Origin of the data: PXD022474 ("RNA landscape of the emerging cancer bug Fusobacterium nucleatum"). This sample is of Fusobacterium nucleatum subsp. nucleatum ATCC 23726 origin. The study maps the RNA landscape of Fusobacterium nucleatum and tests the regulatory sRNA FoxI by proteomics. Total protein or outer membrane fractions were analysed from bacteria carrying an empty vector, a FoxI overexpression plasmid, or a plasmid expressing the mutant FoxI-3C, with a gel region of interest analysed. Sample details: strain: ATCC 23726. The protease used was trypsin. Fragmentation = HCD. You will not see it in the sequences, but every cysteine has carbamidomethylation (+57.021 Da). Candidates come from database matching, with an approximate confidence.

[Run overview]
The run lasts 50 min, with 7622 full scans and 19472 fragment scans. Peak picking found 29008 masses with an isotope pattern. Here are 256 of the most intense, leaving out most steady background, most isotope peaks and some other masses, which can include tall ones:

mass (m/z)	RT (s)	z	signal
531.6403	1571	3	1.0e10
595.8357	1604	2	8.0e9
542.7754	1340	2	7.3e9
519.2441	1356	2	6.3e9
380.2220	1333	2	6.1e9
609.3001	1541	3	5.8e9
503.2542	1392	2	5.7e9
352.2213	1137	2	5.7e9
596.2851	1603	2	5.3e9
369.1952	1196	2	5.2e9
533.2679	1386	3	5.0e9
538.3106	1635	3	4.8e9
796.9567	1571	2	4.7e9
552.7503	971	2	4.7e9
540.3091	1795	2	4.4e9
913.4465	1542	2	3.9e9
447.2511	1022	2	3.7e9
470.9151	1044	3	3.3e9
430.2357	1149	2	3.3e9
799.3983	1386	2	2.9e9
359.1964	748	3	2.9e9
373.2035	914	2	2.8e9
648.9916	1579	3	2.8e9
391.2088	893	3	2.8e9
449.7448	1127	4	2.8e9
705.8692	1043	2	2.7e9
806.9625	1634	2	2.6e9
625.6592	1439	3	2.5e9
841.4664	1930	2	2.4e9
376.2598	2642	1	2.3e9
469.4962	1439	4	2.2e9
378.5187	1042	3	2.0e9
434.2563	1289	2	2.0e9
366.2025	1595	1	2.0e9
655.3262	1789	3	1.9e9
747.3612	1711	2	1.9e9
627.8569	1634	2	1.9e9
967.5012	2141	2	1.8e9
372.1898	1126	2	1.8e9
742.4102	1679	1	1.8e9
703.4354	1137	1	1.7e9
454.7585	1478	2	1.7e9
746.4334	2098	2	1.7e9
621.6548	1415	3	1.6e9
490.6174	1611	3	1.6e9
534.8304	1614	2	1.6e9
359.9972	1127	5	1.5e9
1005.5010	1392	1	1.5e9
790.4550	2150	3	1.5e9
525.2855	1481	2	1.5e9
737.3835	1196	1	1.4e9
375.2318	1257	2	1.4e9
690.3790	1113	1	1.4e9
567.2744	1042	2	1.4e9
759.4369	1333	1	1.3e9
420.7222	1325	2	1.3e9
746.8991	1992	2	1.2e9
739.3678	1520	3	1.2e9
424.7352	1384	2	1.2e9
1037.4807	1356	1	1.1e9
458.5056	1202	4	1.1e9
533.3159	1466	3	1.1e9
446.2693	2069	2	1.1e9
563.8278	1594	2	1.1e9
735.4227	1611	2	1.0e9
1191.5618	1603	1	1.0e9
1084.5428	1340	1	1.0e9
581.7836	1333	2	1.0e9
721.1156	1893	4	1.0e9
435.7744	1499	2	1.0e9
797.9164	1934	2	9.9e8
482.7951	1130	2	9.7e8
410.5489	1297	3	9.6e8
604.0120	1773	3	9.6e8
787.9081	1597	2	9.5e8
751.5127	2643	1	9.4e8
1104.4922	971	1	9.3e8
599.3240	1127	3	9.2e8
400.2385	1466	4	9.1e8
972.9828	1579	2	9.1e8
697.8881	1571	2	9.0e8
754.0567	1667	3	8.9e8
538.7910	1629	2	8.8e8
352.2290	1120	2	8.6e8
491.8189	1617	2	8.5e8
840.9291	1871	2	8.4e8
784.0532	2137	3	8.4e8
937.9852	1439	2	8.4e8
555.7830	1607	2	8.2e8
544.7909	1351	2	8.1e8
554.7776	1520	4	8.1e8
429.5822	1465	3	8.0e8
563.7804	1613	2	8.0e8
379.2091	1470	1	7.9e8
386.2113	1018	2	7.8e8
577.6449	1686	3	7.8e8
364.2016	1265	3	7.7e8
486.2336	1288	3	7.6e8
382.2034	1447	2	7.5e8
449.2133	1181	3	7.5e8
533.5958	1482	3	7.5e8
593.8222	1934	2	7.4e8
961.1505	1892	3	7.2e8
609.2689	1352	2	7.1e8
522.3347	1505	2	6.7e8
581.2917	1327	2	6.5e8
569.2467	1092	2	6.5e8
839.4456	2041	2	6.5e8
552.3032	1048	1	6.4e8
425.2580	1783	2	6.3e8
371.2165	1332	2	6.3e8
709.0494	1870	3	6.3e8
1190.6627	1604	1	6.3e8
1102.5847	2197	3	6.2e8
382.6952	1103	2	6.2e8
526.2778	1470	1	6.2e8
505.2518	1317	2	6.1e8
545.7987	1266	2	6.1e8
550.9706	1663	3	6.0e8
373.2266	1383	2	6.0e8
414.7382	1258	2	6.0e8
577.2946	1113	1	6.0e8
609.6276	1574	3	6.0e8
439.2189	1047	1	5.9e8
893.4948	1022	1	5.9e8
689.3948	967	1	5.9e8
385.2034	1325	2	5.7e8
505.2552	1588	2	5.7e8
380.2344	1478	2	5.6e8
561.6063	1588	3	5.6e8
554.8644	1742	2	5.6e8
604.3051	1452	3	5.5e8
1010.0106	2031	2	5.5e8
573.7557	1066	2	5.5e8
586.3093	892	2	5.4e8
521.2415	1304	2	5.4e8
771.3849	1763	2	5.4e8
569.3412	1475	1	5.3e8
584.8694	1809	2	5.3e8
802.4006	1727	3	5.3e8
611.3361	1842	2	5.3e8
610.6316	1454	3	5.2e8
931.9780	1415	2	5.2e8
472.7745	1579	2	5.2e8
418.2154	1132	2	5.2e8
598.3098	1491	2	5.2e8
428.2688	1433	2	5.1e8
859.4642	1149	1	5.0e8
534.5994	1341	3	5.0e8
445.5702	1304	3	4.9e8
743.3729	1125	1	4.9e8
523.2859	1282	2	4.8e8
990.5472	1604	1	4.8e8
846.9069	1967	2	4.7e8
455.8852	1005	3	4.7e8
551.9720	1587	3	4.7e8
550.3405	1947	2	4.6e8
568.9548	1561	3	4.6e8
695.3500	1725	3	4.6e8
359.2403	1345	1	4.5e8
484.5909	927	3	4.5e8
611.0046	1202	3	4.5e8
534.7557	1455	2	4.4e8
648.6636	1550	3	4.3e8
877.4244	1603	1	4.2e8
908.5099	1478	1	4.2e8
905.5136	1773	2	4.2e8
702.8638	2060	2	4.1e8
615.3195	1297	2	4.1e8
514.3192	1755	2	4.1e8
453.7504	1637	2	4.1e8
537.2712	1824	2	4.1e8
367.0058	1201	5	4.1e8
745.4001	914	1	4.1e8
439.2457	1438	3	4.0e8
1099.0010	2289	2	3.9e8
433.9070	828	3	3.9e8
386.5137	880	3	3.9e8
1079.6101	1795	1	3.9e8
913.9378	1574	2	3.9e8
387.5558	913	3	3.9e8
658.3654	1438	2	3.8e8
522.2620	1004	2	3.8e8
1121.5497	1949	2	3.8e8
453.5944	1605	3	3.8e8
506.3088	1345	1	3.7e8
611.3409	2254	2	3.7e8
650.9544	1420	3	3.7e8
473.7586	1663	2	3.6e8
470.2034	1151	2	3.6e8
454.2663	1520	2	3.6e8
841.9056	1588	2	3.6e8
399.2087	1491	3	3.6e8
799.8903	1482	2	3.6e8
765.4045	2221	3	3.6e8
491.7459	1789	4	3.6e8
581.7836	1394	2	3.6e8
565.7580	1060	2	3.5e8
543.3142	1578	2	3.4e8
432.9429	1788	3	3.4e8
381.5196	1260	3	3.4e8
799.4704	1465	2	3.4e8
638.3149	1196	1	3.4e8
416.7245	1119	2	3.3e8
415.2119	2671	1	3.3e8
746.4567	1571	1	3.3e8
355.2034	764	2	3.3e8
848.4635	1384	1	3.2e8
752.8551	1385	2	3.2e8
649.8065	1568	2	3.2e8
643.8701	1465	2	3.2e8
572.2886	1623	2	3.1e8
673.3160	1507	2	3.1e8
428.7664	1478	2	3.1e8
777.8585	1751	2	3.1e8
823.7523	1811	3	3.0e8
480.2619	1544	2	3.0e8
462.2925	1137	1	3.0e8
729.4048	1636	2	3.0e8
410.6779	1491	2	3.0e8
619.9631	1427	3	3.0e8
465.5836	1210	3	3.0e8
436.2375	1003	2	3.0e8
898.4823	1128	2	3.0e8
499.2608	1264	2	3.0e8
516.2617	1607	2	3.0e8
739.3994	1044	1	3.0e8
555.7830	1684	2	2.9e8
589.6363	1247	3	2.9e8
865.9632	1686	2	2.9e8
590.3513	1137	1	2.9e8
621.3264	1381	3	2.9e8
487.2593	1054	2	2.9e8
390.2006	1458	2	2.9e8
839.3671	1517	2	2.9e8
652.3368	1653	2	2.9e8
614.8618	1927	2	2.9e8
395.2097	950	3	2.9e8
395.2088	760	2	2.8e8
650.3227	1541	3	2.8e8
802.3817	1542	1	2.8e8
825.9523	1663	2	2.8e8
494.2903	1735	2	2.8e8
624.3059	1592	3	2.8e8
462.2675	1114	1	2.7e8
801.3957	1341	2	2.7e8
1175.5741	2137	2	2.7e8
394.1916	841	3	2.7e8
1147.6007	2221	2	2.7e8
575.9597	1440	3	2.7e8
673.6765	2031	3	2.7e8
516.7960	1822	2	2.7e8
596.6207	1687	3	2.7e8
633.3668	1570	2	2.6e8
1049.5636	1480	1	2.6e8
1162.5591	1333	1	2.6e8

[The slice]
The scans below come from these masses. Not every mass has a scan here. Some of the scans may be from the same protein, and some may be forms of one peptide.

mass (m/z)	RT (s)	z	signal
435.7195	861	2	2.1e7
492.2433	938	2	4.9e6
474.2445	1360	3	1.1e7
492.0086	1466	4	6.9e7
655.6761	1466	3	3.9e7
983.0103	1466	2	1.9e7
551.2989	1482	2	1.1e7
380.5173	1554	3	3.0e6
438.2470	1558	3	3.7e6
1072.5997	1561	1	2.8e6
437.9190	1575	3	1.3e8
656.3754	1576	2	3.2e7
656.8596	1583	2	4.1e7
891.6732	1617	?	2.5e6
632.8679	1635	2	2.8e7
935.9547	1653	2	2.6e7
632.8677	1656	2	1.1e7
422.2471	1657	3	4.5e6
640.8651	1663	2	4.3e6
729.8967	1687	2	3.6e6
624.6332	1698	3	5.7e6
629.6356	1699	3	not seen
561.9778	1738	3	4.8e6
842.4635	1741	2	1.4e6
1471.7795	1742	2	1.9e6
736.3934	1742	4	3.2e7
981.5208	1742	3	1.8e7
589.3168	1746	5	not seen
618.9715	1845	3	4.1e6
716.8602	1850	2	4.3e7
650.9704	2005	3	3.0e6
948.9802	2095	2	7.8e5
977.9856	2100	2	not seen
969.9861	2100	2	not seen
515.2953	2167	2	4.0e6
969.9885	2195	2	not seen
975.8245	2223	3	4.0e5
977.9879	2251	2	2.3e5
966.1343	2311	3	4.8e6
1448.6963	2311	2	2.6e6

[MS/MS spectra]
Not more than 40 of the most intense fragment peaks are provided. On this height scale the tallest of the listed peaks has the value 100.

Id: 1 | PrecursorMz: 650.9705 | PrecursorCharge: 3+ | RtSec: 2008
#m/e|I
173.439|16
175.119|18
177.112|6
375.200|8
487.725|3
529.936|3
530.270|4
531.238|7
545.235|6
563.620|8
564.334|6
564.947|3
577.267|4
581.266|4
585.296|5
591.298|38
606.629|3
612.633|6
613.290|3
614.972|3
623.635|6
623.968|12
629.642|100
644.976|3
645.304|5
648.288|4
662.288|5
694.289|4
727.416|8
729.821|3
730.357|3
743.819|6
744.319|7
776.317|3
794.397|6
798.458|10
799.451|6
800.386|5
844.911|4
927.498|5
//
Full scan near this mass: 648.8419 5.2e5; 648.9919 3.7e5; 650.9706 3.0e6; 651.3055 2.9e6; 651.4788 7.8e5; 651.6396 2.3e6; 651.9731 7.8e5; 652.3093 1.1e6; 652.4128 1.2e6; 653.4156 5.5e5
Assignments: 175.119 (y(1)) | 727.416 (y(5)) | 798.458 (y(6)) | 730.357 (y(12)++) | 794.397 (y(14)++) | 529.936 (y(14)+++) | 844.911 (y(15)++) | 563.620 (y(15)+++) | 629.642 (parent-CH4SO+++) | 644.976 (parent-H2O+++) | 645.304 (parent-NH3+++) | 530.270 (y(14)+++ isotope)
Proposed peptide: DM[+15.9949]TGAVLGPQEAYYIIR plus a calcium ion in place of two protons (+37.947 Da), site not determined
Confidence: low, 40%

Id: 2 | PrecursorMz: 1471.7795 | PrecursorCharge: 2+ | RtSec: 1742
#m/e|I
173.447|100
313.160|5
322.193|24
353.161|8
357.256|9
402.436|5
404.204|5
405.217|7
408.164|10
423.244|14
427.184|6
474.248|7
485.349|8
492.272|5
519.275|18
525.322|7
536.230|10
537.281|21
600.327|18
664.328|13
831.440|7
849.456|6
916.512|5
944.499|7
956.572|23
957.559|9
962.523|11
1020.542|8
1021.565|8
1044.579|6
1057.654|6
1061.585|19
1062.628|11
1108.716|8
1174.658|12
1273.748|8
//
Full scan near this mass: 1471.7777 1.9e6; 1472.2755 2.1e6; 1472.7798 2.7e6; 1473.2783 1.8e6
Assignments: 357.256 (y(3)) | 485.349 (y(4)) | 1020.542 (y(8)) | 322.193 (b(3)) | 423.244 (b(4)) | 537.281 (b(5)) | 962.523 (b(9)) | 1061.585 (b(10)) | 1174.658 (b(11)) | 1273.748 (b(12)) | 956.572 (y(8)-CH4SO) | 405.217 (b(4)-H2O) | 519.275 (b(5)-H2O) | 944.499 (b(9)-H2O) | 1044.579 (b(10)-NH3) | 353.161 (int HTN) | 408.164 (int PYM[+15.9949])
Proposed peptide: IAHTNPNTLVIVDNTFATPYM[+15.9949]QKPLK
Confidence: low, 45%
Competing matches: LAHTNPNTLVIVDNTFATPYM[+15.9949]QKPLK (low, 45%)

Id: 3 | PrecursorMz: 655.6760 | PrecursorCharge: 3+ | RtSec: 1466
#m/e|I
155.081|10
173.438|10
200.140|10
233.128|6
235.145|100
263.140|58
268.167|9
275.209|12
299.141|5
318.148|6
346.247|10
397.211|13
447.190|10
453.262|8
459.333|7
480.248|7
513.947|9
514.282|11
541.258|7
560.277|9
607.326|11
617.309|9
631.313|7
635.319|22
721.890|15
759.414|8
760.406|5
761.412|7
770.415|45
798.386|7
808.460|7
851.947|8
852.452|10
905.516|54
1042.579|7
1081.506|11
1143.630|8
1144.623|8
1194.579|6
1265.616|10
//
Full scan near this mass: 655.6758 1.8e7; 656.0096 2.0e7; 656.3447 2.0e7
Assignments: 275.209 (y(2)) | 346.247 (y(3)) | 459.333 (y(4)) | 808.460 (y(7)) | 905.516 (y(8)) | 453.262 (y(8)++) | 1042.579 (y(9)) | 1143.630 (y(10)) | 721.890 (y(13)++) | 770.415 (y(14)++) | 513.947 (y(14)+++) | 851.947 (y(15)++) | 263.140 (b(2)) | 761.412 (y(14)-H2O++) | 235.145 (a(2)) | 155.081 (int PG) | 200.140 (int AK) | 268.167 (int PGL) | 318.148 (int YPG) | 397.211 (int PGLE) | 447.190 (int PGYE) | 560.277 (int PGYEI) | 631.313 (int PGYEIA) | 635.319 (int PGLETH) | 514.282 (y(14)+++ isotope) | 852.452 (y(15)++ isotope)
Proposed peptide: VYYPGLETHPGYEIAKK
Confidence: high, 99%

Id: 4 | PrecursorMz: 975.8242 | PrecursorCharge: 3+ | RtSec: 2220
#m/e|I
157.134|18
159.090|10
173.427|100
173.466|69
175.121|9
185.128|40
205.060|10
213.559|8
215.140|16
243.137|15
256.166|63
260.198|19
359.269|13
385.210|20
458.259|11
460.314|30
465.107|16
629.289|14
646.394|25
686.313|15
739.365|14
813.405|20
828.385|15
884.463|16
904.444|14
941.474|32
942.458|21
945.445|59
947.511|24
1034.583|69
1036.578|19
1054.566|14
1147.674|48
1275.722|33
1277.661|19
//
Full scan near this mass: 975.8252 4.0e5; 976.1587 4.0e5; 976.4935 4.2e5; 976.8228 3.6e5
Assignments: 260.198 (y(2)) | 359.269 (y(3)) | 460.314 (y(4)) | 646.394 (y(5)) | 1034.583 (y(9)) | 1147.674 (y(10)) | 1275.722 (y(12)) | 185.128 (b(2)) | 256.166 (b(3)) | 813.405 (b(8)) | 941.474 (b(10)) | 157.134 (a(2)) | 215.140 (int TL) | 243.137 (int LE) | 385.210 (int AALE) | 159.090 (imm. W)
Proposed peptide: IAALEEGEAGIAM[+15.9949]SSGM[+15.9949]GAISSTLWTVLK
Confidence: fairly high, 90%

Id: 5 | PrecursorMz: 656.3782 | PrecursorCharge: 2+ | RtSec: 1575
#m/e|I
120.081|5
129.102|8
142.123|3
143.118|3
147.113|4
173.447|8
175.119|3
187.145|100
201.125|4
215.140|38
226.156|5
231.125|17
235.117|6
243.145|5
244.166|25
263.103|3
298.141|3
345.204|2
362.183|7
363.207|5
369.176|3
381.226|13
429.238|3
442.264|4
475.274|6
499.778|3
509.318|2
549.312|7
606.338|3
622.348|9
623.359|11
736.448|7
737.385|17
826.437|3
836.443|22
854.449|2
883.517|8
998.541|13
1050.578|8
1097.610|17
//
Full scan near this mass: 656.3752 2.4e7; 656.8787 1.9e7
Assignments: 147.113 (y(1)) | 244.166 (y(2)) | 381.226 (y(3)) | 509.318 (y(4)) | 623.359 (y(5)) | 736.448 (y(6)) | 883.517 (y(7)) | 442.264 (y(7)++) | 998.541 (y(8)) | 499.778 (y(8)++) | 1097.610 (y(9)) | 549.312 (y(9)++) | 215.140 (b(2)) | 429.238 (b(4)) | 129.102 (y(1)-H2O) | 226.156 (y(2)-H2O) | 606.338 (y(5)-NH3) | 1050.578 (b(9)-H2O) | 187.145 (a(2)) | 235.117 (int HP) | 243.145 (int NK) | 263.103 (int DF) | 120.081 (imm. F)
Proposed peptide: TIVDFLNKHPK
Confidence: high, 99%

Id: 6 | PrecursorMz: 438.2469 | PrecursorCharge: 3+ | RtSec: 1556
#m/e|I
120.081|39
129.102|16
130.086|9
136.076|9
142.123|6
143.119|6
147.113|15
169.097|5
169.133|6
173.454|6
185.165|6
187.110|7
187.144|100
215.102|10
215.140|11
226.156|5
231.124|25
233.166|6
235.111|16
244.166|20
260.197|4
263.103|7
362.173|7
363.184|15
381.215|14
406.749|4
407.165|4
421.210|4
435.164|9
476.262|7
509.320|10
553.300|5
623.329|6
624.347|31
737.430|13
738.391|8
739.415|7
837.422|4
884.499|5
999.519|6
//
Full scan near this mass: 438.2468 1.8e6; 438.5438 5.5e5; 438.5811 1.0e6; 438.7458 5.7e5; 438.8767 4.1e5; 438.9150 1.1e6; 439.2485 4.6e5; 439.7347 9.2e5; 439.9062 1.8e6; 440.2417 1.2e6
Against scan 5, the neutral mass is about 0.98 Da heavier. The peaks in common include scan 5's b(2), y(1), y(2) and y(4). Moved by the same mass: that scan's y(5) to 624.347, y(6) to 737.430, y(7) to 884.499, y(8) to 999.519.
Assignments: 147.113 (y(1)) | 244.166 (y(2)) | 509.320 (y(4)) | 624.347 (y(5)) | 737.430 (y(6)) | 884.499 (y(7)) | 999.519 (y(8)) | 215.140 (b(2)) | 129.102 (y(1)-H2O) | 130.086 (y(1)-NH3) | 226.156 (y(2)-H2O) | 187.144 (a(2)) | 187.110 (int VD-CO) | 215.102 (int VD) | 263.103 (int DF) | 362.173 (int VDF) | 120.081 (imm. F)
Proposed peptide: TIVDFLN[+0.9840]KHPK
Confidence: high, 99%

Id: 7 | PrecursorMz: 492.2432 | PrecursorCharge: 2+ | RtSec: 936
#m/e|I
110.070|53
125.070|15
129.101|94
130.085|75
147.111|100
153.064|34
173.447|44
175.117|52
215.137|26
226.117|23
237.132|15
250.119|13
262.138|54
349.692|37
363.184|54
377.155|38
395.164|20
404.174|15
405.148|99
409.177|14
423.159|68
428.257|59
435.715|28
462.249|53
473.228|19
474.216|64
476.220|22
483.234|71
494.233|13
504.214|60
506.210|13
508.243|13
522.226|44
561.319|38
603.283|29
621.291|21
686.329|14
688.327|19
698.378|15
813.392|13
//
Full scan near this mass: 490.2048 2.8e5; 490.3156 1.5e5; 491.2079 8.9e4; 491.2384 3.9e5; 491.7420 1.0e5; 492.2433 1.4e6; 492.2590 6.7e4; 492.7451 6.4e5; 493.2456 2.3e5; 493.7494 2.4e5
Assignments: 147.111 (y(1)) | 262.138 (y(2)) | 363.184 (y(3)) | 462.249 (y(4)) | 561.319 (y(5)) | 698.378 (y(6)) | 349.692 (y(6)++) | 435.715 (y(8)++) | 423.159 (b(4)) | 522.226 (b(5)) | 621.291 (b(6)) | 129.101 (y(1)-H2O) | 130.085 (y(1)-NH3) | 153.064 (b(2)-H2O) | 405.148 (b(4)-H2O) | 504.214 (b(5)-H2O) | 603.283 (b(6)-H2O) | 395.164 (a(4)) | 494.233 (a(5)) | 483.234 (parent-H2O++) | 237.132 (int HV) | 409.177 (int GDHV) | 110.070 (imm. H)
Proposed peptide: [+42.0106]-AGDHVVTDK
Confidence: fairly high, 90%

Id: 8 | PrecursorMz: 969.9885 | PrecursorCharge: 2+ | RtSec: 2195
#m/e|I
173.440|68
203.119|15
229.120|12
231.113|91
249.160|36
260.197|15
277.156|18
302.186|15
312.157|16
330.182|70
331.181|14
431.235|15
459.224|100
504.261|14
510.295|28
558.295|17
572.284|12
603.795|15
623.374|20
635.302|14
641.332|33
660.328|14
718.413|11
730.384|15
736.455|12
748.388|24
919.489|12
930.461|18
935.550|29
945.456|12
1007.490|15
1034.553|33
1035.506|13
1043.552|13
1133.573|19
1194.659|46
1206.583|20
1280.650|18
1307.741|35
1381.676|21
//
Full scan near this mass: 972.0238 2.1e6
Assignments: 504.261 (y(4)) | 919.489 (y(8)) | 1133.573 (y(10)) | 1280.650 (y(11)) | 1381.676 (y(12)) | 231.113 (b(2)) | 330.182 (b(3)) | 459.224 (b(4)) | 558.295 (b(5)) | 641.332 (b(6)-H2O) | 203.119 (a(2)) | 302.186 (a(3)) | 229.120 (int VE)
Proposed peptide: [+26.0157]-FGVEVTFVDTSNLEEVK
Confidence: fairly high, 90%

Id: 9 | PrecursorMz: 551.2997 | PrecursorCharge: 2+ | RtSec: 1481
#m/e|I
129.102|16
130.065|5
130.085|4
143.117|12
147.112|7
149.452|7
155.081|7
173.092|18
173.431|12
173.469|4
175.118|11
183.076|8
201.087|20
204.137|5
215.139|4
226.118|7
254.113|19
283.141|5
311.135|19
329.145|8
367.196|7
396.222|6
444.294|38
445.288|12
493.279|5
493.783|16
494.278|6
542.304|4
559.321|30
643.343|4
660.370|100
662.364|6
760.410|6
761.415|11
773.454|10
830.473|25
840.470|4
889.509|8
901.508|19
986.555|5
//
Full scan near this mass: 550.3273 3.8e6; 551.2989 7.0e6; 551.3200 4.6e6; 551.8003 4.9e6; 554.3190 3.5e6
Assignments: 175.118 (y(1)) | 444.294 (y(4)) | 559.321 (y(5)) | 660.370 (y(6)) | 773.454 (y(7)) | 830.473 (y(8)) | 901.508 (y(9)) | 201.087 (b(2)) | 329.145 (b(4)) | 643.343 (y(6)-NH3) | 183.076 (b(2)-H2O) | 254.113 (b(3)-H2O) | 311.135 (b(4)-H2O) | 173.092 (a(2)) | 542.304 (parent-H2O++) | 215.139 (int IT)
Proposed peptide: EAAGITDGLVR
Confidence: high, 99%

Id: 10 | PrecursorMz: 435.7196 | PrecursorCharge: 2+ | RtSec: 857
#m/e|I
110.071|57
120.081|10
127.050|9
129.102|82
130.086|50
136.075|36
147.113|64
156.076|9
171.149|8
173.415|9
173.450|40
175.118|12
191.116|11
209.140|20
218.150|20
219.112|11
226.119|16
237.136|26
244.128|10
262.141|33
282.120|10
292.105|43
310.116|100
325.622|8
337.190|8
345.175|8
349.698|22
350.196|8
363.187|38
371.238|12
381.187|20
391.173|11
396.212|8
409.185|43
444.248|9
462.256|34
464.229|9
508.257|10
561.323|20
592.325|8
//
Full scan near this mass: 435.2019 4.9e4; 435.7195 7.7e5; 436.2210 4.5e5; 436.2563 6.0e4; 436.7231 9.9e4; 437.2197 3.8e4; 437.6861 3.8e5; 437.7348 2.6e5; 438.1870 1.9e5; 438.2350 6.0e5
Against scan 7, this peptide measures about 113.05 Da lighter. Shared peaks include scan 7's y(1), y(2), y(3), y(4), y(5) and y(6)++. Moved by the same mass: scan 7's b(4) to 310.116 (b(3) here), b(5) to 409.185 (b(4) here), b(6) to 508.257 (b(5) here).
Assignments: 147.113 (y(1)) | 262.141 (y(2)) | 363.187 (y(3)) | 462.256 (y(4)) | 561.323 (y(5)) | 349.698 (y(6)++) | 310.116 (b(3)) | 409.185 (b(4)) | 508.257 (b(5)) | 129.102 (y(1)-H2O) | 130.086 (y(1)-NH3) | 244.128 (y(2)-H2O) | 345.175 (y(3)-H2O) | 444.248 (y(4)-H2O) | 292.105 (b(3)-H2O) | 391.173 (b(4)-H2O) | 282.120 (a(3)) | 381.187 (a(4)) | 209.140 (int HV-CO) | 237.136 (int HV) | 110.071 (imm. H)
Proposed peptide: GDHVVTDK
Confidence: high, 99%

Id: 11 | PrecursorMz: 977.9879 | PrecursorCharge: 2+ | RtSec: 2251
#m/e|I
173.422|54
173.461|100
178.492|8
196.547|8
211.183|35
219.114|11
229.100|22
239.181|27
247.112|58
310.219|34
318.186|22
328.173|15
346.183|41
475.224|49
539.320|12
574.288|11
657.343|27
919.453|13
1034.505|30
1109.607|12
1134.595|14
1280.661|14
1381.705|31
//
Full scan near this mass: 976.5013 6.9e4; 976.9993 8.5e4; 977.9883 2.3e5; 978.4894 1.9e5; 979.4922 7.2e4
Assignments: 1034.505 (y(9)) | 1280.661 (y(11)) | 1381.705 (y(12)) | 247.112 (b(2)) | 346.183 (b(3)) | 475.224 (b(4)) | 574.288 (b(5)) | 229.100 (b(2)-H2O) | 328.173 (b(3)-H2O) | 657.343 (b(6)-H2O) | 219.114 (a(2)) | 318.186 (a(3))
Proposed peptide: [+42.0106]-FGVEVTFVDTSNLEEVK
Confidence: low, 40%

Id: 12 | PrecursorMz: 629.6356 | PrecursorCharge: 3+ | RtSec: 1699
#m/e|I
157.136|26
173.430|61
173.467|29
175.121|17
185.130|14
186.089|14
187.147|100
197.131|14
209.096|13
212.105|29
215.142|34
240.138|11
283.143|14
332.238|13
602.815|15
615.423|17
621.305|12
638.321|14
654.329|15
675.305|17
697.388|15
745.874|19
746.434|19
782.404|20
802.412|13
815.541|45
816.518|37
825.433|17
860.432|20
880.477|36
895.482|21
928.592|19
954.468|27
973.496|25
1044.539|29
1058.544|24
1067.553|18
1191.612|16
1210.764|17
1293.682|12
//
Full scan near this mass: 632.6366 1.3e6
Assignments: 175.121 (y(1)) | 697.388 (y(6)) | 973.496 (y(8)) | 1044.539 (y(9)) | 1191.612 (y(10)) | 215.142 (b(2)) | 638.321 (y(11)-NH3++) | 197.131 (b(2)-H2O) | 187.147 (a(2))
Proposed peptide: TLYGCTFALM[+31.9898]NHGLTR
Confidence: low, 40%

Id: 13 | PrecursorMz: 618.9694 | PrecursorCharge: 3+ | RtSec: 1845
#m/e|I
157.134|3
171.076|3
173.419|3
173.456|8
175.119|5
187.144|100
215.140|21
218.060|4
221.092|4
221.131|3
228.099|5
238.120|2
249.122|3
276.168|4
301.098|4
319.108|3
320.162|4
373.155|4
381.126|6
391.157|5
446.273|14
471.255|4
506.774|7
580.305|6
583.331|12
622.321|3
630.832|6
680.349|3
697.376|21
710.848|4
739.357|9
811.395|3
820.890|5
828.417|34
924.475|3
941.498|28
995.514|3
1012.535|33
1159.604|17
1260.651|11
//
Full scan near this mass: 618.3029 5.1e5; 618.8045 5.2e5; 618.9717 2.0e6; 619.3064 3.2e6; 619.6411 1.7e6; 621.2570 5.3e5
Assignments: 175.119 (y(1)) | 276.168 (y(2)) | 446.273 (y(4)) | 583.331 (y(5)) | 697.376 (y(6)) | 828.417 (y(7)) | 941.498 (y(8)) | 471.255 (y(8)++) | 1012.535 (y(9)) | 506.774 (y(9)++) | 1159.604 (y(10)) | 580.305 (y(10)++) | 1260.651 (y(11)) | 630.832 (y(11)++) | 710.848 (y(12)++) | 739.357 (y(13)++) | 820.890 (y(14)++) | 215.140 (b(2)) | 680.349 (y(6)-NH3) | 811.395 (y(7)-NH3) | 924.475 (y(8)-NH3) | 995.514 (y(9)-NH3) | 622.321 (y(11)-NH3++) | 187.144 (a(2)) | 218.060 (int GC) | 221.092 (int YG) | 221.131 (int TF-CO) | 249.122 (int TF) | 301.098 (int GCT-H2O) | 319.108 (int GCT) | 320.162 (int TFA) | 381.126 (int YGC)
Proposed peptide: TLYGCTFALMNHGLTR
Confidence: high, 99%

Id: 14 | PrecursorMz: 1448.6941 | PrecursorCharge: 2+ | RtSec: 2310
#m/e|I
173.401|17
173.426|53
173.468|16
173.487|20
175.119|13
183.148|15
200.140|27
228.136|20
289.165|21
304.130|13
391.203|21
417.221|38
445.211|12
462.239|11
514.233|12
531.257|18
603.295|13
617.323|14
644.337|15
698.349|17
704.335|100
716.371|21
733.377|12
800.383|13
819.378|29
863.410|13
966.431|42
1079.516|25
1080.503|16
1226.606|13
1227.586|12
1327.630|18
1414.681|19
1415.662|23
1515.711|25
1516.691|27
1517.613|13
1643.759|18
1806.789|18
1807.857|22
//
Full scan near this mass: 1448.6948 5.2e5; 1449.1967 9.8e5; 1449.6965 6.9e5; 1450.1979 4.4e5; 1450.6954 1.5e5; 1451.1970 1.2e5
Assignments: 175.119 (y(1)) | 289.165 (y(3)) | 417.221 (y(4)) | 704.335 (y(7)) | 966.431 (y(9)) | 1079.516 (y(10)) | 1327.630 (y(12)) | 1414.681 (y(13)) | 1515.711 (y(14)) | 1643.759 (y(15)) | 228.136 (b(2)) | 391.203 (b(3)) | 733.377 (b(7)) | 531.257 (b(5)-H2O) | 644.337 (b(6)-H2O) | 716.371 (b(7)-NH3) | 863.410 (b(8)-NH3) | 200.140 (a(2))
Proposed peptide: NLYGTLAM[+15.9949]PIYQTSTFIFDSAEQGGR
Confidence: high, 99%

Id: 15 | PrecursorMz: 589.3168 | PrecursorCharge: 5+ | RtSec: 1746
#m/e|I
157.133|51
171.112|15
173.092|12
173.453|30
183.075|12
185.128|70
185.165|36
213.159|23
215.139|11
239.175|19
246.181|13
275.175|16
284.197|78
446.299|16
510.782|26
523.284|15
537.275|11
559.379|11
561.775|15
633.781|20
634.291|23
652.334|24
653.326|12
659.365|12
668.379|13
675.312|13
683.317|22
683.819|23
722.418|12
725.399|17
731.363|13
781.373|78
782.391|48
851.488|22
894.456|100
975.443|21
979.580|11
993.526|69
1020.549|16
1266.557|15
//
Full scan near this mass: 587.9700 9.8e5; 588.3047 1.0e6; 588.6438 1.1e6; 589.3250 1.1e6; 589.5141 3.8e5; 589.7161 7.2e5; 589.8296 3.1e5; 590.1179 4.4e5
Assignments: 1020.549 (y(8)) | 510.782 (y(8)++) | 185.128 (b(2)) | 537.275 (b(5)) | 157.133 (a(2))
Proposed peptide: IAHTNPNTLVIVDNTFATPYM[+15.9949]QKPLK
Confidence: very low, 30%
Competing matches: LAHTNPNTLVIVDNTFATPYM[+15.9949]QKPLK (very low, 30%)

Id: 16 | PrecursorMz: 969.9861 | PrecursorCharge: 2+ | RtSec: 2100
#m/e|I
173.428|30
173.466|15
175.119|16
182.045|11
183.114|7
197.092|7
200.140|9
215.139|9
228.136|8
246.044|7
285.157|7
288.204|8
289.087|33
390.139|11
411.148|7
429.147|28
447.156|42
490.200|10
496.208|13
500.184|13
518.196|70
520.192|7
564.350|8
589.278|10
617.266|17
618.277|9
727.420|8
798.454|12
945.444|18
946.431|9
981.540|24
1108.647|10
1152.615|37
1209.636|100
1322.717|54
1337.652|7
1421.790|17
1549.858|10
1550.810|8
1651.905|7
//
Assignments: 175.119 (y(1)) | 288.204 (y(2)) | 564.350 (y(4)) | 727.420 (y(5)) | 798.454 (y(6)) | 1152.615 (y(9)) | 1209.636 (y(10)) | 1322.717 (y(11)) | 1421.790 (y(12)) | 1549.858 (y(14)) | 289.087 (b(2)) | 390.139 (b(3)) | 447.156 (b(4)) | 518.196 (b(5)) | 617.266 (b(6)) | 429.147 (b(4)-H2O) | 500.184 (b(5)-H2O) | 490.200 (a(5)) | 228.136 (int GAV)
Proposed peptide: [+26.0157]-DM[+15.9949]TGAVLGPQEAYYIIR
Confidence: fairly high, 85%

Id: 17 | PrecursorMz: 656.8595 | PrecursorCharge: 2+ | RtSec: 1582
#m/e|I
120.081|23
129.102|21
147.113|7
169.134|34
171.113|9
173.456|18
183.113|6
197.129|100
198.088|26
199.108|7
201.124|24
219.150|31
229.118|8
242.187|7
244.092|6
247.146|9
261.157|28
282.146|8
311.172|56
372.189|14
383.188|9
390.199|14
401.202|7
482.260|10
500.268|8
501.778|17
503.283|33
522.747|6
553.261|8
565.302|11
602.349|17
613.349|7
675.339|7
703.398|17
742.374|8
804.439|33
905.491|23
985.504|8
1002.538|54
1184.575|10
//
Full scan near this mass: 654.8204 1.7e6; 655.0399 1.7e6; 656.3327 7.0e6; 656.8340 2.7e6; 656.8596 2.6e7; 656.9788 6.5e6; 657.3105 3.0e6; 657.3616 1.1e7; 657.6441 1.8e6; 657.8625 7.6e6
Assignments: 147.113 (y(1)) | 261.157 (y(2)) | 390.199 (y(3)) | 503.283 (y(4)) | 602.349 (y(5)) | 703.398 (y(6)) | 804.439 (y(7)) | 905.491 (y(8)) | 1002.538 (y(9)) | 501.778 (y(9)++) | 197.129 (b(2)) | 311.172 (b(3)) | 129.102 (y(1)-H2O) | 372.189 (y(3)-H2O) | 169.134 (a(2)) | 171.113 (int PT-CO) | 183.113 (int TV-H2O) | 199.108 (int PT) | 201.124 (int TV) | 244.092 (int EN) | 401.202 (int PTTT) | 500.268 (int PTTTV)
Proposed peptide: [+26.0157]-LGNPTTTVLENK
Confidence: fairly high, 90%

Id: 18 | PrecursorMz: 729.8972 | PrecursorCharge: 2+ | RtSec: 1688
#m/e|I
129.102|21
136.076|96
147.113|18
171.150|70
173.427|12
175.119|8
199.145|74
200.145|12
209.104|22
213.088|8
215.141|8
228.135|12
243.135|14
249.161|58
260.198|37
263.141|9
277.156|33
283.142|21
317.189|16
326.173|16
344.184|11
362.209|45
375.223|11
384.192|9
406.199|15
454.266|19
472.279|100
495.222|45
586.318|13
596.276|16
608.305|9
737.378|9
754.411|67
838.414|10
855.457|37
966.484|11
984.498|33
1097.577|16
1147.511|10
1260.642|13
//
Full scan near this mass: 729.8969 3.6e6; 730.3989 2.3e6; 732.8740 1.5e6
Assignments: 147.113 (y(1)) | 260.198 (y(2)) | 375.223 (y(3)) | 472.279 (y(4)) | 586.318 (y(5)) | 754.411 (y(7)) | 855.457 (y(8)) | 984.498 (y(9)) | 1097.577 (y(10)) | 1260.642 (y(11)) | 199.145 (b(2)) | 362.209 (b(3)) | 129.102 (y(1)-H2O) | 454.266 (y(4)-H2O) | 737.378 (y(7)-NH3) | 966.484 (y(9)-H2O) | 171.150 (a(2)) | 213.088 (int PN[+0.9840]) | 215.141 (int LE-CO) | 243.135 (int LE) | 249.161 (int YL-CO) | 263.141 (int VY) | 277.156 (int YL) | 283.142 (int PAN) | 326.173 (int PN[+0.9840]L) | 344.184 (int LET) | 406.199 (int YLE) | 495.222 (int PANPN[+0.9840]) | 608.305 (int PANPN[+0.9840]L) | 136.076 (imm. Y)
Proposed peptide: VVYLETPANPN[+0.9840]LK
Confidence: high, 99%

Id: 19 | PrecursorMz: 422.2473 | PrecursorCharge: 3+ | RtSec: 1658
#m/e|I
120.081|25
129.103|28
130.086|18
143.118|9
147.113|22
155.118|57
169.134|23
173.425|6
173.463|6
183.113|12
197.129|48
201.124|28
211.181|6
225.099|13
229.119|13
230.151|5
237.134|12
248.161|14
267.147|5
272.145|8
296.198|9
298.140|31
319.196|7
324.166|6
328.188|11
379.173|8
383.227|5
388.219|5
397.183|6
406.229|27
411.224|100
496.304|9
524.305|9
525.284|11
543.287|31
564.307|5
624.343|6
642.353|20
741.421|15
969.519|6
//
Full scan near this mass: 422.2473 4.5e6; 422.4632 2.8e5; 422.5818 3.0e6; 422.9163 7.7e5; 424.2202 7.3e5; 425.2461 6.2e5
Assignments: 147.113 (y(1)) | 248.161 (y(2)) | 319.196 (y(3)) | 406.229 (y(4)) | 543.287 (y(5)) | 272.145 (y(5)++) | 642.353 (y(6)) | 741.421 (y(7)) | 969.519 (y(9)) | 197.129 (b(2)) | 296.198 (b(3)) | 411.224 (b(4)) | 524.305 (b(5)) | 129.103 (y(1)-H2O) | 130.086 (y(1)-NH3) | 230.151 (y(2)-H2O) | 388.219 (y(4)-H2O) | 525.284 (y(5)-H2O) | 624.343 (y(6)-H2O) | 169.134 (a(2)) | 383.227 (a(4)) | 201.124 (int DI-CO) | 225.099 (int HS) | 229.119 (int DI) | 237.134 (int VH) | 324.166 (int VHS) | 328.188 (int VDI) | 397.183 (int HSAT)
Proposed peptide: [+26.0157]-LGVDIVVHSATK
Confidence: fairly high, 90%

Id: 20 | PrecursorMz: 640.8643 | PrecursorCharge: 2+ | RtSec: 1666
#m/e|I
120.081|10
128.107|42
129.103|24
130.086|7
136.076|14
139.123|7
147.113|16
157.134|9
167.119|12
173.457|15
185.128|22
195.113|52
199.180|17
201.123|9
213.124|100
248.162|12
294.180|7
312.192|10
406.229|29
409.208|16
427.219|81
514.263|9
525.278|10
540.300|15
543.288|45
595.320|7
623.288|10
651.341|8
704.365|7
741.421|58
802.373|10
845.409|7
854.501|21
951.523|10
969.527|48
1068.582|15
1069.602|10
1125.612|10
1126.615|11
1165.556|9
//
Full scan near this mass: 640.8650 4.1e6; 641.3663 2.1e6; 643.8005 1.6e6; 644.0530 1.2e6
Relative to scan 19, this peptide measures about 15.99 Da heavier. The peaks in common include scan 19's y(1), y(2), y(4), y(5), y(7) and y(9). Moved by the same mass: that scan's b(2) to 213.124, b(3) to 312.192, b(4) to 427.219, b(5) to 540.300.
Assignments: 147.113 (y(1)) | 248.162 (y(2)) | 406.229 (y(4)) | 543.288 (y(5)) | 741.421 (y(7)) | 854.501 (y(8)) | 969.527 (y(9)) | 1125.612 (y(11)) | 213.124 (b(2)) | 312.192 (b(3)) | 427.219 (b(4)) | 540.300 (b(5)) | 129.103 (y(1)-H2O) | 130.086 (y(1)-NH3) | 525.278 (y(5)-H2O) | 951.523 (y(9)-H2O) | 195.113 (b(2)-H2O) | 294.180 (b(3)-H2O) | 409.208 (b(4)-H2O) | 128.107 (a(1)) | 185.128 (a(2)) | 1126.615 (y(11) isotope)
Proposed peptide: [+42.0106]-LGVDIVVHSATK
Confidence: fairly high, 85%

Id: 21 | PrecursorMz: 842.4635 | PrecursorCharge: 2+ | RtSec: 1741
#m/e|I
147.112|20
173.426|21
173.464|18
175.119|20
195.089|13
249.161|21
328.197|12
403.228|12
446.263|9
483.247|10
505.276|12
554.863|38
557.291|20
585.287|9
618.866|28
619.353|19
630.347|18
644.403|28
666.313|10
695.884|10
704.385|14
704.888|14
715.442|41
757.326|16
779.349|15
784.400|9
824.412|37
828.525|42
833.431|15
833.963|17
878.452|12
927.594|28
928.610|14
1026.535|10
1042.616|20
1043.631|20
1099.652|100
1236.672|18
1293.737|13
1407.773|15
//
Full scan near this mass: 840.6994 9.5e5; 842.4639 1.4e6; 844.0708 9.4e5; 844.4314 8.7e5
Assignments: 175.119 (y(1)) | 644.403 (y(6)) | 715.442 (y(7)) | 828.525 (y(8)) | 927.594 (y(9)) | 1042.616 (y(10)) | 1099.652 (y(11)) | 618.866 (y(12)++) | 1293.737 (y(13)) | 1407.773 (y(14)) | 704.385 (y(14)++) | 585.287 (b(5)) | 757.326 (b(7)) | 704.888 (b(14)++) | 695.884 (b(14)-H2O++) | 249.161 (a(2)) | 833.963 (parent-NH3++) | 195.089 (int GH)
Proposed peptide: YLNGHGDVIAGLVVTR
Confidence: high, 99%

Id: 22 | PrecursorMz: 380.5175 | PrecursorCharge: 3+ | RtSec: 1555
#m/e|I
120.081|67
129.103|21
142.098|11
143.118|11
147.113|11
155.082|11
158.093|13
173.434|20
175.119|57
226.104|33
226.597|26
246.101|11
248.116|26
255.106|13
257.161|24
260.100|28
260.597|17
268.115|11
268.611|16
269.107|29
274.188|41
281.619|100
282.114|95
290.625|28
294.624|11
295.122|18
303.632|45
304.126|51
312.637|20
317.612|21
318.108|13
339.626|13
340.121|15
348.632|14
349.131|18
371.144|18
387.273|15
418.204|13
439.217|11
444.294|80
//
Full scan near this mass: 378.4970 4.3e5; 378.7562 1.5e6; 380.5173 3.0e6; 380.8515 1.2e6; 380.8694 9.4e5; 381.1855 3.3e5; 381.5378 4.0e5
Assignments: 175.119 (y(1)) | 274.188 (y(2)) | 387.273 (y(3)) | 444.294 (y(4)) | 158.093 (y(1)-NH3) | 257.161 (y(2)-NH3) | 290.625 (y(5)-NH3++)
Proposed peptide: EAAGITDGLVR with a calcium ion in place of two protons (+37.947 Da); the site is not settled
Confidence: low, 40%

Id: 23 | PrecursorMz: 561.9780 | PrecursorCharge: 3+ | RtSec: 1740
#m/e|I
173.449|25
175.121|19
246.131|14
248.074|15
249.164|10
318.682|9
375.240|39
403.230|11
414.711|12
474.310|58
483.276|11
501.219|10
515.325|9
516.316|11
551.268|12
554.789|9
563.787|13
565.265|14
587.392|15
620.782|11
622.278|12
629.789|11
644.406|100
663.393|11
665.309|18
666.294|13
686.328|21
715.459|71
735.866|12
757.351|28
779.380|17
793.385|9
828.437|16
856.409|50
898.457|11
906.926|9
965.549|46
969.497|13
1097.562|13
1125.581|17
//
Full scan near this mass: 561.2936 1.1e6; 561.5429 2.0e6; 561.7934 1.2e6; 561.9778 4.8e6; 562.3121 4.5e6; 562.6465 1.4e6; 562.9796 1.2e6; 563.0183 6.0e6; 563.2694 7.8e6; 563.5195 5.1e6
Assignments: 175.121 (y(1)) | 375.240 (y(3)) | 474.310 (y(4)) | 587.392 (y(5)) | 644.406 (y(6)) | 715.459 (y(7)) | 757.351 (b(7)) | 856.409 (b(8)) | 969.497 (b(9)) | 1097.562 (b(11)) | 249.164 (a(2))
Proposed peptide: YLNGHGDVIAGLVVTR
Confidence: fairly high, 90%

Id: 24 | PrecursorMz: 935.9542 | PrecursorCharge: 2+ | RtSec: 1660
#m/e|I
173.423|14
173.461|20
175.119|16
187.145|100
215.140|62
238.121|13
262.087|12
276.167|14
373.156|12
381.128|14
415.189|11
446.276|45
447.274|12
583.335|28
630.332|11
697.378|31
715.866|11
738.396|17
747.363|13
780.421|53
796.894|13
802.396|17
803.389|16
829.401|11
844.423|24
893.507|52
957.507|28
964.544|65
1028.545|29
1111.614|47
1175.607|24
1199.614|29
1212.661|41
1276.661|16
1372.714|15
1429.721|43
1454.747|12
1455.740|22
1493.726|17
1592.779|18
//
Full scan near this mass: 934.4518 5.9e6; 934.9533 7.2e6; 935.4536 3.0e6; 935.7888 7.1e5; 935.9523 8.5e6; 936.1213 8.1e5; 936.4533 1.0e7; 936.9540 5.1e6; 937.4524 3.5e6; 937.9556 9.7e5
Relative to scan 13, the neutral mass is about 16.01 Da heavier. The peaks in common include scan 13's b(2), y(1), y(2), y(4), y(5) and y(6). Moved by the same mass: scan 13's y(7) to 844.423, y(8) to 957.507, y(9) to 1028.545, y(10) to 1175.607, y(11) to 1276.661.
Assignments: 175.119 (y(1)) | 276.167 (y(2)) | 446.276 (y(4)) | 583.335 (y(5)) | 697.378 (y(6)) | 844.423 (y(7)) | 957.507 (y(8)) | 1028.545 (y(9)) | 1175.607 (y(10)) | 1276.661 (y(11)) | 1493.726 (y(13)) | 747.363 (y(13)++) | 215.140 (b(2)) | 780.421 (y(7)-CH4SO) | 893.507 (y(8)-CH4SO) | 964.544 (y(9)-CH4SO) | 1111.614 (y(10)-CH4SO) | 1212.661 (y(11)-CH4SO) | 1429.721 (y(13)-CH4SO) | 1592.779 (y(14)-CH4SO) | 187.145 (a(2)) | 262.087 (int CT) | 381.128 (int YGC)
Proposed peptide: TLYGCTFALM[+15.9949]NHGLTR
Confidence: high, 99%

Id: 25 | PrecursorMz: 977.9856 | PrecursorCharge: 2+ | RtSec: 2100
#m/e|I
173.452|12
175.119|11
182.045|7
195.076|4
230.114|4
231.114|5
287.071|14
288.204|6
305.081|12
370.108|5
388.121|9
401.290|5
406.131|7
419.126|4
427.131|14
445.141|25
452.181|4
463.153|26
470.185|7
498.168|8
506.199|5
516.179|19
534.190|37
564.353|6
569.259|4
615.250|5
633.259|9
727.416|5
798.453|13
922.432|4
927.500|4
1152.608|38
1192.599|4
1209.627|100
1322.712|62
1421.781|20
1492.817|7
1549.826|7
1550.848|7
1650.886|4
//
Relative to scan 16, the neutral mass is about 16.00 Da heavier. The peaks in common include scan 16's y(4), y(5), y(6), y(9), y(10), y(11), y(12) and y(14). Moved by the same mass: that scan's b(2) to 305.081, b(3) to 406.131, b(4) to 463.153, b(5) to 534.190, b(6) to 633.259.
Assignments: 175.119 (y(1)) | 288.204 (y(2)) | 401.290 (y(3)) | 564.353 (y(4)) | 727.416 (y(5)) | 798.453 (y(6)) | 927.500 (y(7)) | 1152.608 (y(9)) | 1209.627 (y(10)) | 1322.712 (y(11)) | 1421.781 (y(12)) | 1492.817 (y(13)) | 1549.826 (y(14)) | 1650.886 (y(15)) | 305.081 (b(2)) | 406.131 (b(3)) | 463.153 (b(4)) | 534.190 (b(5)) | 633.259 (b(6)) | 1192.599 (y(10)-NH3) | 287.071 (b(2)-H2O) | 388.121 (b(3)-H2O) | 445.141 (b(4)-H2O) | 516.179 (b(5)-H2O) | 569.259 (b(6)-CH4SO) | 615.250 (b(6)-H2O) | 230.114 (int TGA)
Proposed peptide: [+42.0106]-DM[+15.9949]TGAVLGPQEAYYIIR
Confidence: medium, 75%

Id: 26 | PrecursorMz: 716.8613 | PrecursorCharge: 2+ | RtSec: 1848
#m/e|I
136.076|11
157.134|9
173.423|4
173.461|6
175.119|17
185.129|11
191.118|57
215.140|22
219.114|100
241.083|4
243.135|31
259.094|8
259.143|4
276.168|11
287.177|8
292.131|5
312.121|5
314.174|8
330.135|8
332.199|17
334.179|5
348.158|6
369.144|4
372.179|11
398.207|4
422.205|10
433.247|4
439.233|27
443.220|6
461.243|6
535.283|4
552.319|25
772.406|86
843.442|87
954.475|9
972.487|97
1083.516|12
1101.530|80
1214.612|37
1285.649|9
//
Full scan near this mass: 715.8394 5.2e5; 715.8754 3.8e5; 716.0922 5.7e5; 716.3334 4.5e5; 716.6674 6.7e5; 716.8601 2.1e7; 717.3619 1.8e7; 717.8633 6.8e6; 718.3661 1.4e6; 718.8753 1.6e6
Assignments: 175.119 (y(1)) | 276.168 (y(2)) | 439.233 (y(3)) | 552.319 (y(4)) | 772.406 (y(6)) | 843.442 (y(7)) | 972.487 (y(8)) | 1101.530 (y(9)) | 1214.612 (y(10)) | 1285.649 (y(11)) | 219.114 (b(2)) | 332.199 (b(3)) | 461.243 (b(4)) | 259.143 (y(2)-NH3) | 422.205 (y(3)-NH3) | 954.475 (y(8)-H2O) | 1083.516 (y(9)-H2O) | 191.118 (a(2)) | 433.247 (a(4)) | 157.134 (int AL-CO) | 185.129 (int AL) | 215.140 (int LE-CO) | 241.083 (int EE-H2O) | 243.135 (int LE) | 259.094 (int EE) | 292.131 (int AGY) | 314.174 (int ALE) | 334.179 (int GYI) | 372.179 (int LEE) | 443.220 (int ALEE) | 136.076 (imm. Y)
Proposed peptide: FALEEAGYIYTR
Confidence: high, 99%

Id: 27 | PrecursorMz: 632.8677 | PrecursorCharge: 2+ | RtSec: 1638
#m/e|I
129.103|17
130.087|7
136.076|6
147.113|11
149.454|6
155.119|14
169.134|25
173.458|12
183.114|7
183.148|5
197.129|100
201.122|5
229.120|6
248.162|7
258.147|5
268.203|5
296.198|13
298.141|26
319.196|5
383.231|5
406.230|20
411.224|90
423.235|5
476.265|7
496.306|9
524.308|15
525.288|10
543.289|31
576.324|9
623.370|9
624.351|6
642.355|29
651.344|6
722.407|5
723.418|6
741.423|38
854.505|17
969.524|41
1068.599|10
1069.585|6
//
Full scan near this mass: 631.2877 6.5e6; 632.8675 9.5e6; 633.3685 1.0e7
The same neutral mass as scan 19, in a different charge state and at about the same time. Recurring here: that scan's y(1), y(2), y(3), y(4), y(5), y(6), y(7) and y(9).
Assignments: 147.113 (y(1)) | 248.162 (y(2)) | 319.196 (y(3)) | 406.230 (y(4)) | 543.289 (y(5)) | 642.355 (y(6)) | 741.423 (y(7)) | 854.505 (y(8)) | 969.524 (y(9)) | 1068.599 (y(10)) | 197.129 (b(2)) | 296.198 (b(3)) | 411.224 (b(4)) | 524.308 (b(5)) | 623.370 (b(6)) | 129.103 (y(1)-H2O) | 130.087 (y(1)-NH3) | 525.288 (y(5)-H2O) | 723.418 (y(7)-H2O) | 476.265 (y(9)-H2O++) | 169.134 (a(2)) | 268.203 (a(3)) | 383.231 (a(4)) | 624.351 (parent-NH3++) | 201.122 (int DI-CO) | 229.120 (int DI) | 423.235 (int VVHS)
Proposed peptide: [+26.0157]-LGVDIVVHSATK
Confidence: fairly high, 85%

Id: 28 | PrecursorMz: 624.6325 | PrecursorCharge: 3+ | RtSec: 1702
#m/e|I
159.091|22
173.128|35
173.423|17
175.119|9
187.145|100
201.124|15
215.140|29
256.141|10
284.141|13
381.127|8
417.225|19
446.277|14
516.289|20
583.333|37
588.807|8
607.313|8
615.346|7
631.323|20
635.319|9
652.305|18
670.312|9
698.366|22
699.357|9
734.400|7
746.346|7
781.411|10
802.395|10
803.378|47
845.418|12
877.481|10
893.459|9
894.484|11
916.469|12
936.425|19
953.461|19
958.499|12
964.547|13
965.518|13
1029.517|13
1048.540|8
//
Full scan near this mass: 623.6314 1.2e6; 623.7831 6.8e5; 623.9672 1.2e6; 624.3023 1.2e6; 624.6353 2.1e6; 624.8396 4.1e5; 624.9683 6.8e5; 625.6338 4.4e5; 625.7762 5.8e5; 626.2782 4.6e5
Relative to scan 24, the neutral mass is about 0.98 Da heavier. The peaks in common include that scan's b(2), y(1), y(4) and y(5). Moved by the same mass: that scan's y(6) to 698.366, y(9) to 1029.517.
Assignments: 175.119 (y(1)) | 446.277 (y(4)) | 583.333 (y(5)) | 698.366 (y(6)) | 1029.517 (y(9)) | 215.140 (b(2)) | 894.484 (y(8)-CH4SO) | 965.518 (y(9)-CH4SO) | 187.145 (a(2)) | 381.127 (int YGC)
Proposed peptide: TLYGCTFALM[+15.9949]N[+0.9840]HGLTR
Confidence: fairly high, 85%

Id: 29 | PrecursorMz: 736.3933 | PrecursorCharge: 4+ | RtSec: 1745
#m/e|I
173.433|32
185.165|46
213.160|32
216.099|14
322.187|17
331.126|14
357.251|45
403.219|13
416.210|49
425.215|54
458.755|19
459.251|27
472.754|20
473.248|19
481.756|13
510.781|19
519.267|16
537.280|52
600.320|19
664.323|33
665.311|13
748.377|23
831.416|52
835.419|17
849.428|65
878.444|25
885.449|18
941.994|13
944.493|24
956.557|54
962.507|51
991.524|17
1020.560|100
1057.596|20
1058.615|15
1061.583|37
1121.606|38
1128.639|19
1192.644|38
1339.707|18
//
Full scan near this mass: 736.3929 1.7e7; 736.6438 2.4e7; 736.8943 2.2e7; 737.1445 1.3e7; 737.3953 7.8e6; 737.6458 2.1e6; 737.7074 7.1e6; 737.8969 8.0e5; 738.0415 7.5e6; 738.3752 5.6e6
Assignments: 357.251 (y(3)) | 1020.560 (y(8)) | 510.781 (y(8)++) | 1121.606 (y(9)) | 1192.644 (y(10)) | 1339.707 (y(11)) | 835.419 (y(14)++) | 322.187 (b(3)) | 537.280 (b(5)) | 748.377 (b(7)) | 849.428 (b(8)) | 425.215 (b(8)++) | 962.507 (b(9)) | 481.756 (b(9)++) | 1061.583 (b(10)) | 956.557 (y(8)-CH4SO) | 1128.639 (y(10)-CH4SO) | 519.267 (b(5)-H2O) | 831.416 (b(8)-H2O) | 416.210 (b(8)-H2O++) | 944.493 (b(9)-H2O) | 472.754 (b(9)-H2O++) | 473.248 (b(9)-NH3++) | 185.165 (int LV-CO) | 213.160 (int LV) | 216.099 (int TN) | 331.126 (int DNT)
Proposed peptide: IAHTNPNTLVIVDNTFATPYM[+15.9949]QKPLK
Confidence: low, 45%
Competing matches: LAHTNPNTLVIVDNTFATPYM[+15.9949]QKPLK (low, 45%)

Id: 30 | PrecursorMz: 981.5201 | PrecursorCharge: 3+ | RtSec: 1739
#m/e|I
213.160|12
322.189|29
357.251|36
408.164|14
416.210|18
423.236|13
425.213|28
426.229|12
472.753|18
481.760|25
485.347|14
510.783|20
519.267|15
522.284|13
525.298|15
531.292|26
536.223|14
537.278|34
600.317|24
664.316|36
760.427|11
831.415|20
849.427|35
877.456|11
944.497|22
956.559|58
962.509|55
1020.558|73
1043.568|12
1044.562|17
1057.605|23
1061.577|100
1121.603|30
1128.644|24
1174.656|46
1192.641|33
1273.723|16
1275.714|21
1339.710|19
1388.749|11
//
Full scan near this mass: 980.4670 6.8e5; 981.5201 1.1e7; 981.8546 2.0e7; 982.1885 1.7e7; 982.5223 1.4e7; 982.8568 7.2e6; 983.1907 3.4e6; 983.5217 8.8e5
Assignments: 357.251 (y(3)) | 485.347 (y(4)) | 1020.558 (y(8)) | 510.783 (y(8)++) | 1121.603 (y(9)) | 1192.641 (y(10)) | 1339.710 (y(11)) | 322.189 (b(3)) | 423.236 (b(4)) | 537.278 (b(5)) | 849.427 (b(8)) | 425.213 (b(8)++) | 962.509 (b(9)) | 481.760 (b(9)++) | 1061.577 (b(10)) | 531.292 (b(10)++) | 1174.656 (b(11)) | 1273.723 (b(12)) | 1388.749 (b(13)) | 956.559 (y(8)-CH4SO) | 1057.605 (y(9)-CH4SO) | 1128.644 (y(10)-CH4SO) | 1275.714 (y(11)-CH4SO) | 519.267 (b(5)-H2O) | 831.415 (b(8)-H2O) | 416.210 (b(8)-H2O++) | 944.497 (b(9)-H2O) | 472.753 (b(9)-H2O++) | 1043.568 (b(10)-H2O) | 1044.562 (b(10)-NH3) | 522.284 (b(10)-H2O++) | 213.160 (int LV) | 536.223 (int PYM[+15.9949]Q) | 664.316 (int PYM[+15.9949]QK)
Proposed peptide: IAHTNPNTLVIVDNTFATPYM[+15.9949]QKPLK
Confidence: low, 50%
Competing matches: LAHTNPNTLVIVDNTFATPYM[+15.9949]QKPLK (low, 50%)

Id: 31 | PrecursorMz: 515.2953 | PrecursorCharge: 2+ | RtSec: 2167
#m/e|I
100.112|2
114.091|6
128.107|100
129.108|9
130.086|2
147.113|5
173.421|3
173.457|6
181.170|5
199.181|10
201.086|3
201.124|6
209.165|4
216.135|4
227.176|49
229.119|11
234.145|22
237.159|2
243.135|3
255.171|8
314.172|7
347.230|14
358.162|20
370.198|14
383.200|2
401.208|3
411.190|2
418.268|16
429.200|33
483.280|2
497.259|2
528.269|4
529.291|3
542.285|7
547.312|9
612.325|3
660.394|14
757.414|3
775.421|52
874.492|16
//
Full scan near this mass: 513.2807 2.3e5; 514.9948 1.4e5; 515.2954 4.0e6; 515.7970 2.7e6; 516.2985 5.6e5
Assignments: 147.113 (y(1)) | 234.145 (y(2)) | 347.230 (y(3)) | 418.268 (y(4)) | 547.312 (y(5)) | 660.394 (y(6)) | 775.421 (y(7)) | 874.492 (y(8)) | 255.171 (b(2)) | 370.198 (b(3)) | 483.280 (b(4)) | 612.325 (b(5)) | 130.086 (y(1)-NH3) | 216.135 (y(2)-H2O) | 201.124 (y(4)-NH3++) | 757.414 (y(7)-H2O) | 237.159 (b(2)-H2O) | 128.107 (a(1)) | 227.176 (a(2)) | 201.086 (int EA) | 229.119 (int DL) | 243.135 (int LE) | 314.172 (int LEA) | 358.162 (int DLE) | 429.200 (int DLEA)
Proposed peptide: [+42.0106]-IVDLEALSK
Confidence: fairly high, 85%

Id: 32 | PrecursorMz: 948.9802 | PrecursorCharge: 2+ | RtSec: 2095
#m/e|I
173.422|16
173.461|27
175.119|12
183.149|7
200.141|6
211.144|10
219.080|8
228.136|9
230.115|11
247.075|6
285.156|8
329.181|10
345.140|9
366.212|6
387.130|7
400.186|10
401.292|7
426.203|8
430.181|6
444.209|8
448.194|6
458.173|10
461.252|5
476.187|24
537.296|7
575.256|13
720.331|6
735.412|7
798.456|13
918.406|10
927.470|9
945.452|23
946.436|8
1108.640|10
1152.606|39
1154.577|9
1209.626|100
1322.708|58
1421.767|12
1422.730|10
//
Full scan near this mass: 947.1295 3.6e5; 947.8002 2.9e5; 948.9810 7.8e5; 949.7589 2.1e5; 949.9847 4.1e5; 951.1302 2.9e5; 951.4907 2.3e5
Relative to scan 16, this peptide measures about 42.01 Da lighter. Recurring here: scan 16's y(1), y(6), y(9), y(10), y(11) and y(12). Moved by the same mass: scan 16's b(2) to 247.075, b(5) to 476.187, b(6) to 575.256.
Assignments: 175.119 (y(1)) | 401.292 (y(3)) | 798.456 (y(6)) | 1152.606 (y(9)) | 1209.626 (y(10)) | 1322.708 (y(11)) | 1421.767 (y(12)) | 247.075 (b(2)) | 476.187 (b(5)) | 575.256 (b(6)) | 387.130 (b(4)-H2O) | 458.173 (b(5)-H2O) | 219.080 (a(2)) | 228.136 (int GAV) | 230.115 (int TGA) | 329.181 (int TGAV)
Proposed peptide: DMTGAVLGPQEAYYIIR
Confidence: high, 99%

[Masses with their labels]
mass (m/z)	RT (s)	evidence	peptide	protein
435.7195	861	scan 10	GDHVVTDK	FN1419
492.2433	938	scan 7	[+42.0106]-AGDHVVTDK	FN1419
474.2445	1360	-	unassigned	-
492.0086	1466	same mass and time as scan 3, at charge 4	VYYPGLETHPGYEIAKK	FN1419
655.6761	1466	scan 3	VYYPGLETHPGYEIAKK	FN1419
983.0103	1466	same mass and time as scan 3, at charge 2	VYYPGLETHPGYEIAKK	FN1419
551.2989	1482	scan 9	EAAGITDGLVR	a variant or close relative of FN1419
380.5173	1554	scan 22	EAAGITDGLVR plus a calcium ion in place of two protons (+37.947 Da), site not determined (only a guess)	a variant or close relative of FN1419, if the peptide is right
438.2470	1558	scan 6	TIVDFLN[+0.9840]KHPK	FN1419
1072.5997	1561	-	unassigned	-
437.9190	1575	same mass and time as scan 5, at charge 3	TIVDFLNKHPK	FN1419
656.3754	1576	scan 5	TIVDFLNKHPK	FN1419
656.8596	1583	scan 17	[+26.0157]-LGNPTTTVLENK	FN1419
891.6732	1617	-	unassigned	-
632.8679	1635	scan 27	[+26.0157]-LGVDIVVHSATK	FN1419
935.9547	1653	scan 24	TLYGCTFALM[+15.9949]NHGLTR	FN1419
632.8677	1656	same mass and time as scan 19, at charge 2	[+26.0157]-LGVDIVVHSATK	FN1419
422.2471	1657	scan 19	[+26.0157]-LGVDIVVHSATK	FN1419
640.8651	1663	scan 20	[+42.0106]-LGVDIVVHSATK	FN1419
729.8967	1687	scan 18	VVYLETPANPN[+0.9840]LK	FN1419
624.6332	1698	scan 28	TLYGCTFALM[+15.9949]N[+0.9840]HGLTR	FN1419
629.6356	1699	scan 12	TLYGCTFALM[+31.9898]NHGLTR (only a guess)	FN1419, if the peptide is right
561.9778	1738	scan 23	YLNGHGDVIAGLVVTR	FN1419
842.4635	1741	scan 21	YLNGHGDVIAGLVVTR	FN1419
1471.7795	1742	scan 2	IAHTNPNTLVIVDNTFATPYM[+15.9949]QKPLK (I or L uncertain)	FN1419
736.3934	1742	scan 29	IAHTNPNTLVIVDNTFATPYM[+15.9949]QKPLK (I or L uncertain)	FN1419
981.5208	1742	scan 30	IAHTNPNTLVIVDNTFATPYM[+15.9949]QKPLK (I or L uncertain)	FN1419
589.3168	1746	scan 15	IAHTNPNTLVIVDNTFATPYM[+15.9949]QKPLK (only a guess)	FN1419, if the peptide is right
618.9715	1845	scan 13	TLYGCTFALMNHGLTR	FN1419
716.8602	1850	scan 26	FALEEAGYIYTR	FN1419
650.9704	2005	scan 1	DM[+15.9949]TGAVLGPQEAYYIIR with a calcium ion in place of two protons (+37.947 Da); the site is not settled (only a guess)	FN1419, if the peptide is right
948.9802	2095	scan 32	DMTGAVLGPQEAYYIIR	FN1419
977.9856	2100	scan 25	[+42.0106]-DM[+15.9949]TGAVLGPQEAYYIIR (uncertain)	FN1419, if the peptide is right
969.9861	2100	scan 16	[+26.0157]-DM[+15.9949]TGAVLGPQEAYYIIR	FN1419
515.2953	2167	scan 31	[+42.0106]-IVDLEALSK	FN1419
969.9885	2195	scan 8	[+26.0157]-FGVEVTFVDTSNLEEVK	FN1419
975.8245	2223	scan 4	IAALEEGEAGIAM[+15.9949]SSGM[+15.9949]GAISSTLWTVLK	FN1419
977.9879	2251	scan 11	[+42.0106]-FGVEVTFVDTSNLEEVK (only a guess)	FN1419, if the peptide is right
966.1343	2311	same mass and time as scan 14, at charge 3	NLYGTLAM[+15.9949]PIYQTSTFIFDSAEQGGR	FN1419
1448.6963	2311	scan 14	NLYGTLAM[+15.9949]PIYQTSTFIFDSAEQGGR	FN1419

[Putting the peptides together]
- Scans 2, 3, 4, 5, 6, 7, 8, 9, 10, 13, 14, 16, 17, 18, 19, 20, 21, 23, 24, 26, 27, 28, 29, 30, 31 and 32: 17 peptides of L-methionine gamma-lyase (FN1419, Q8RDT4) or of its close relatives. Scans 1, 11, 12, 15, 22 and 25 may belong here too.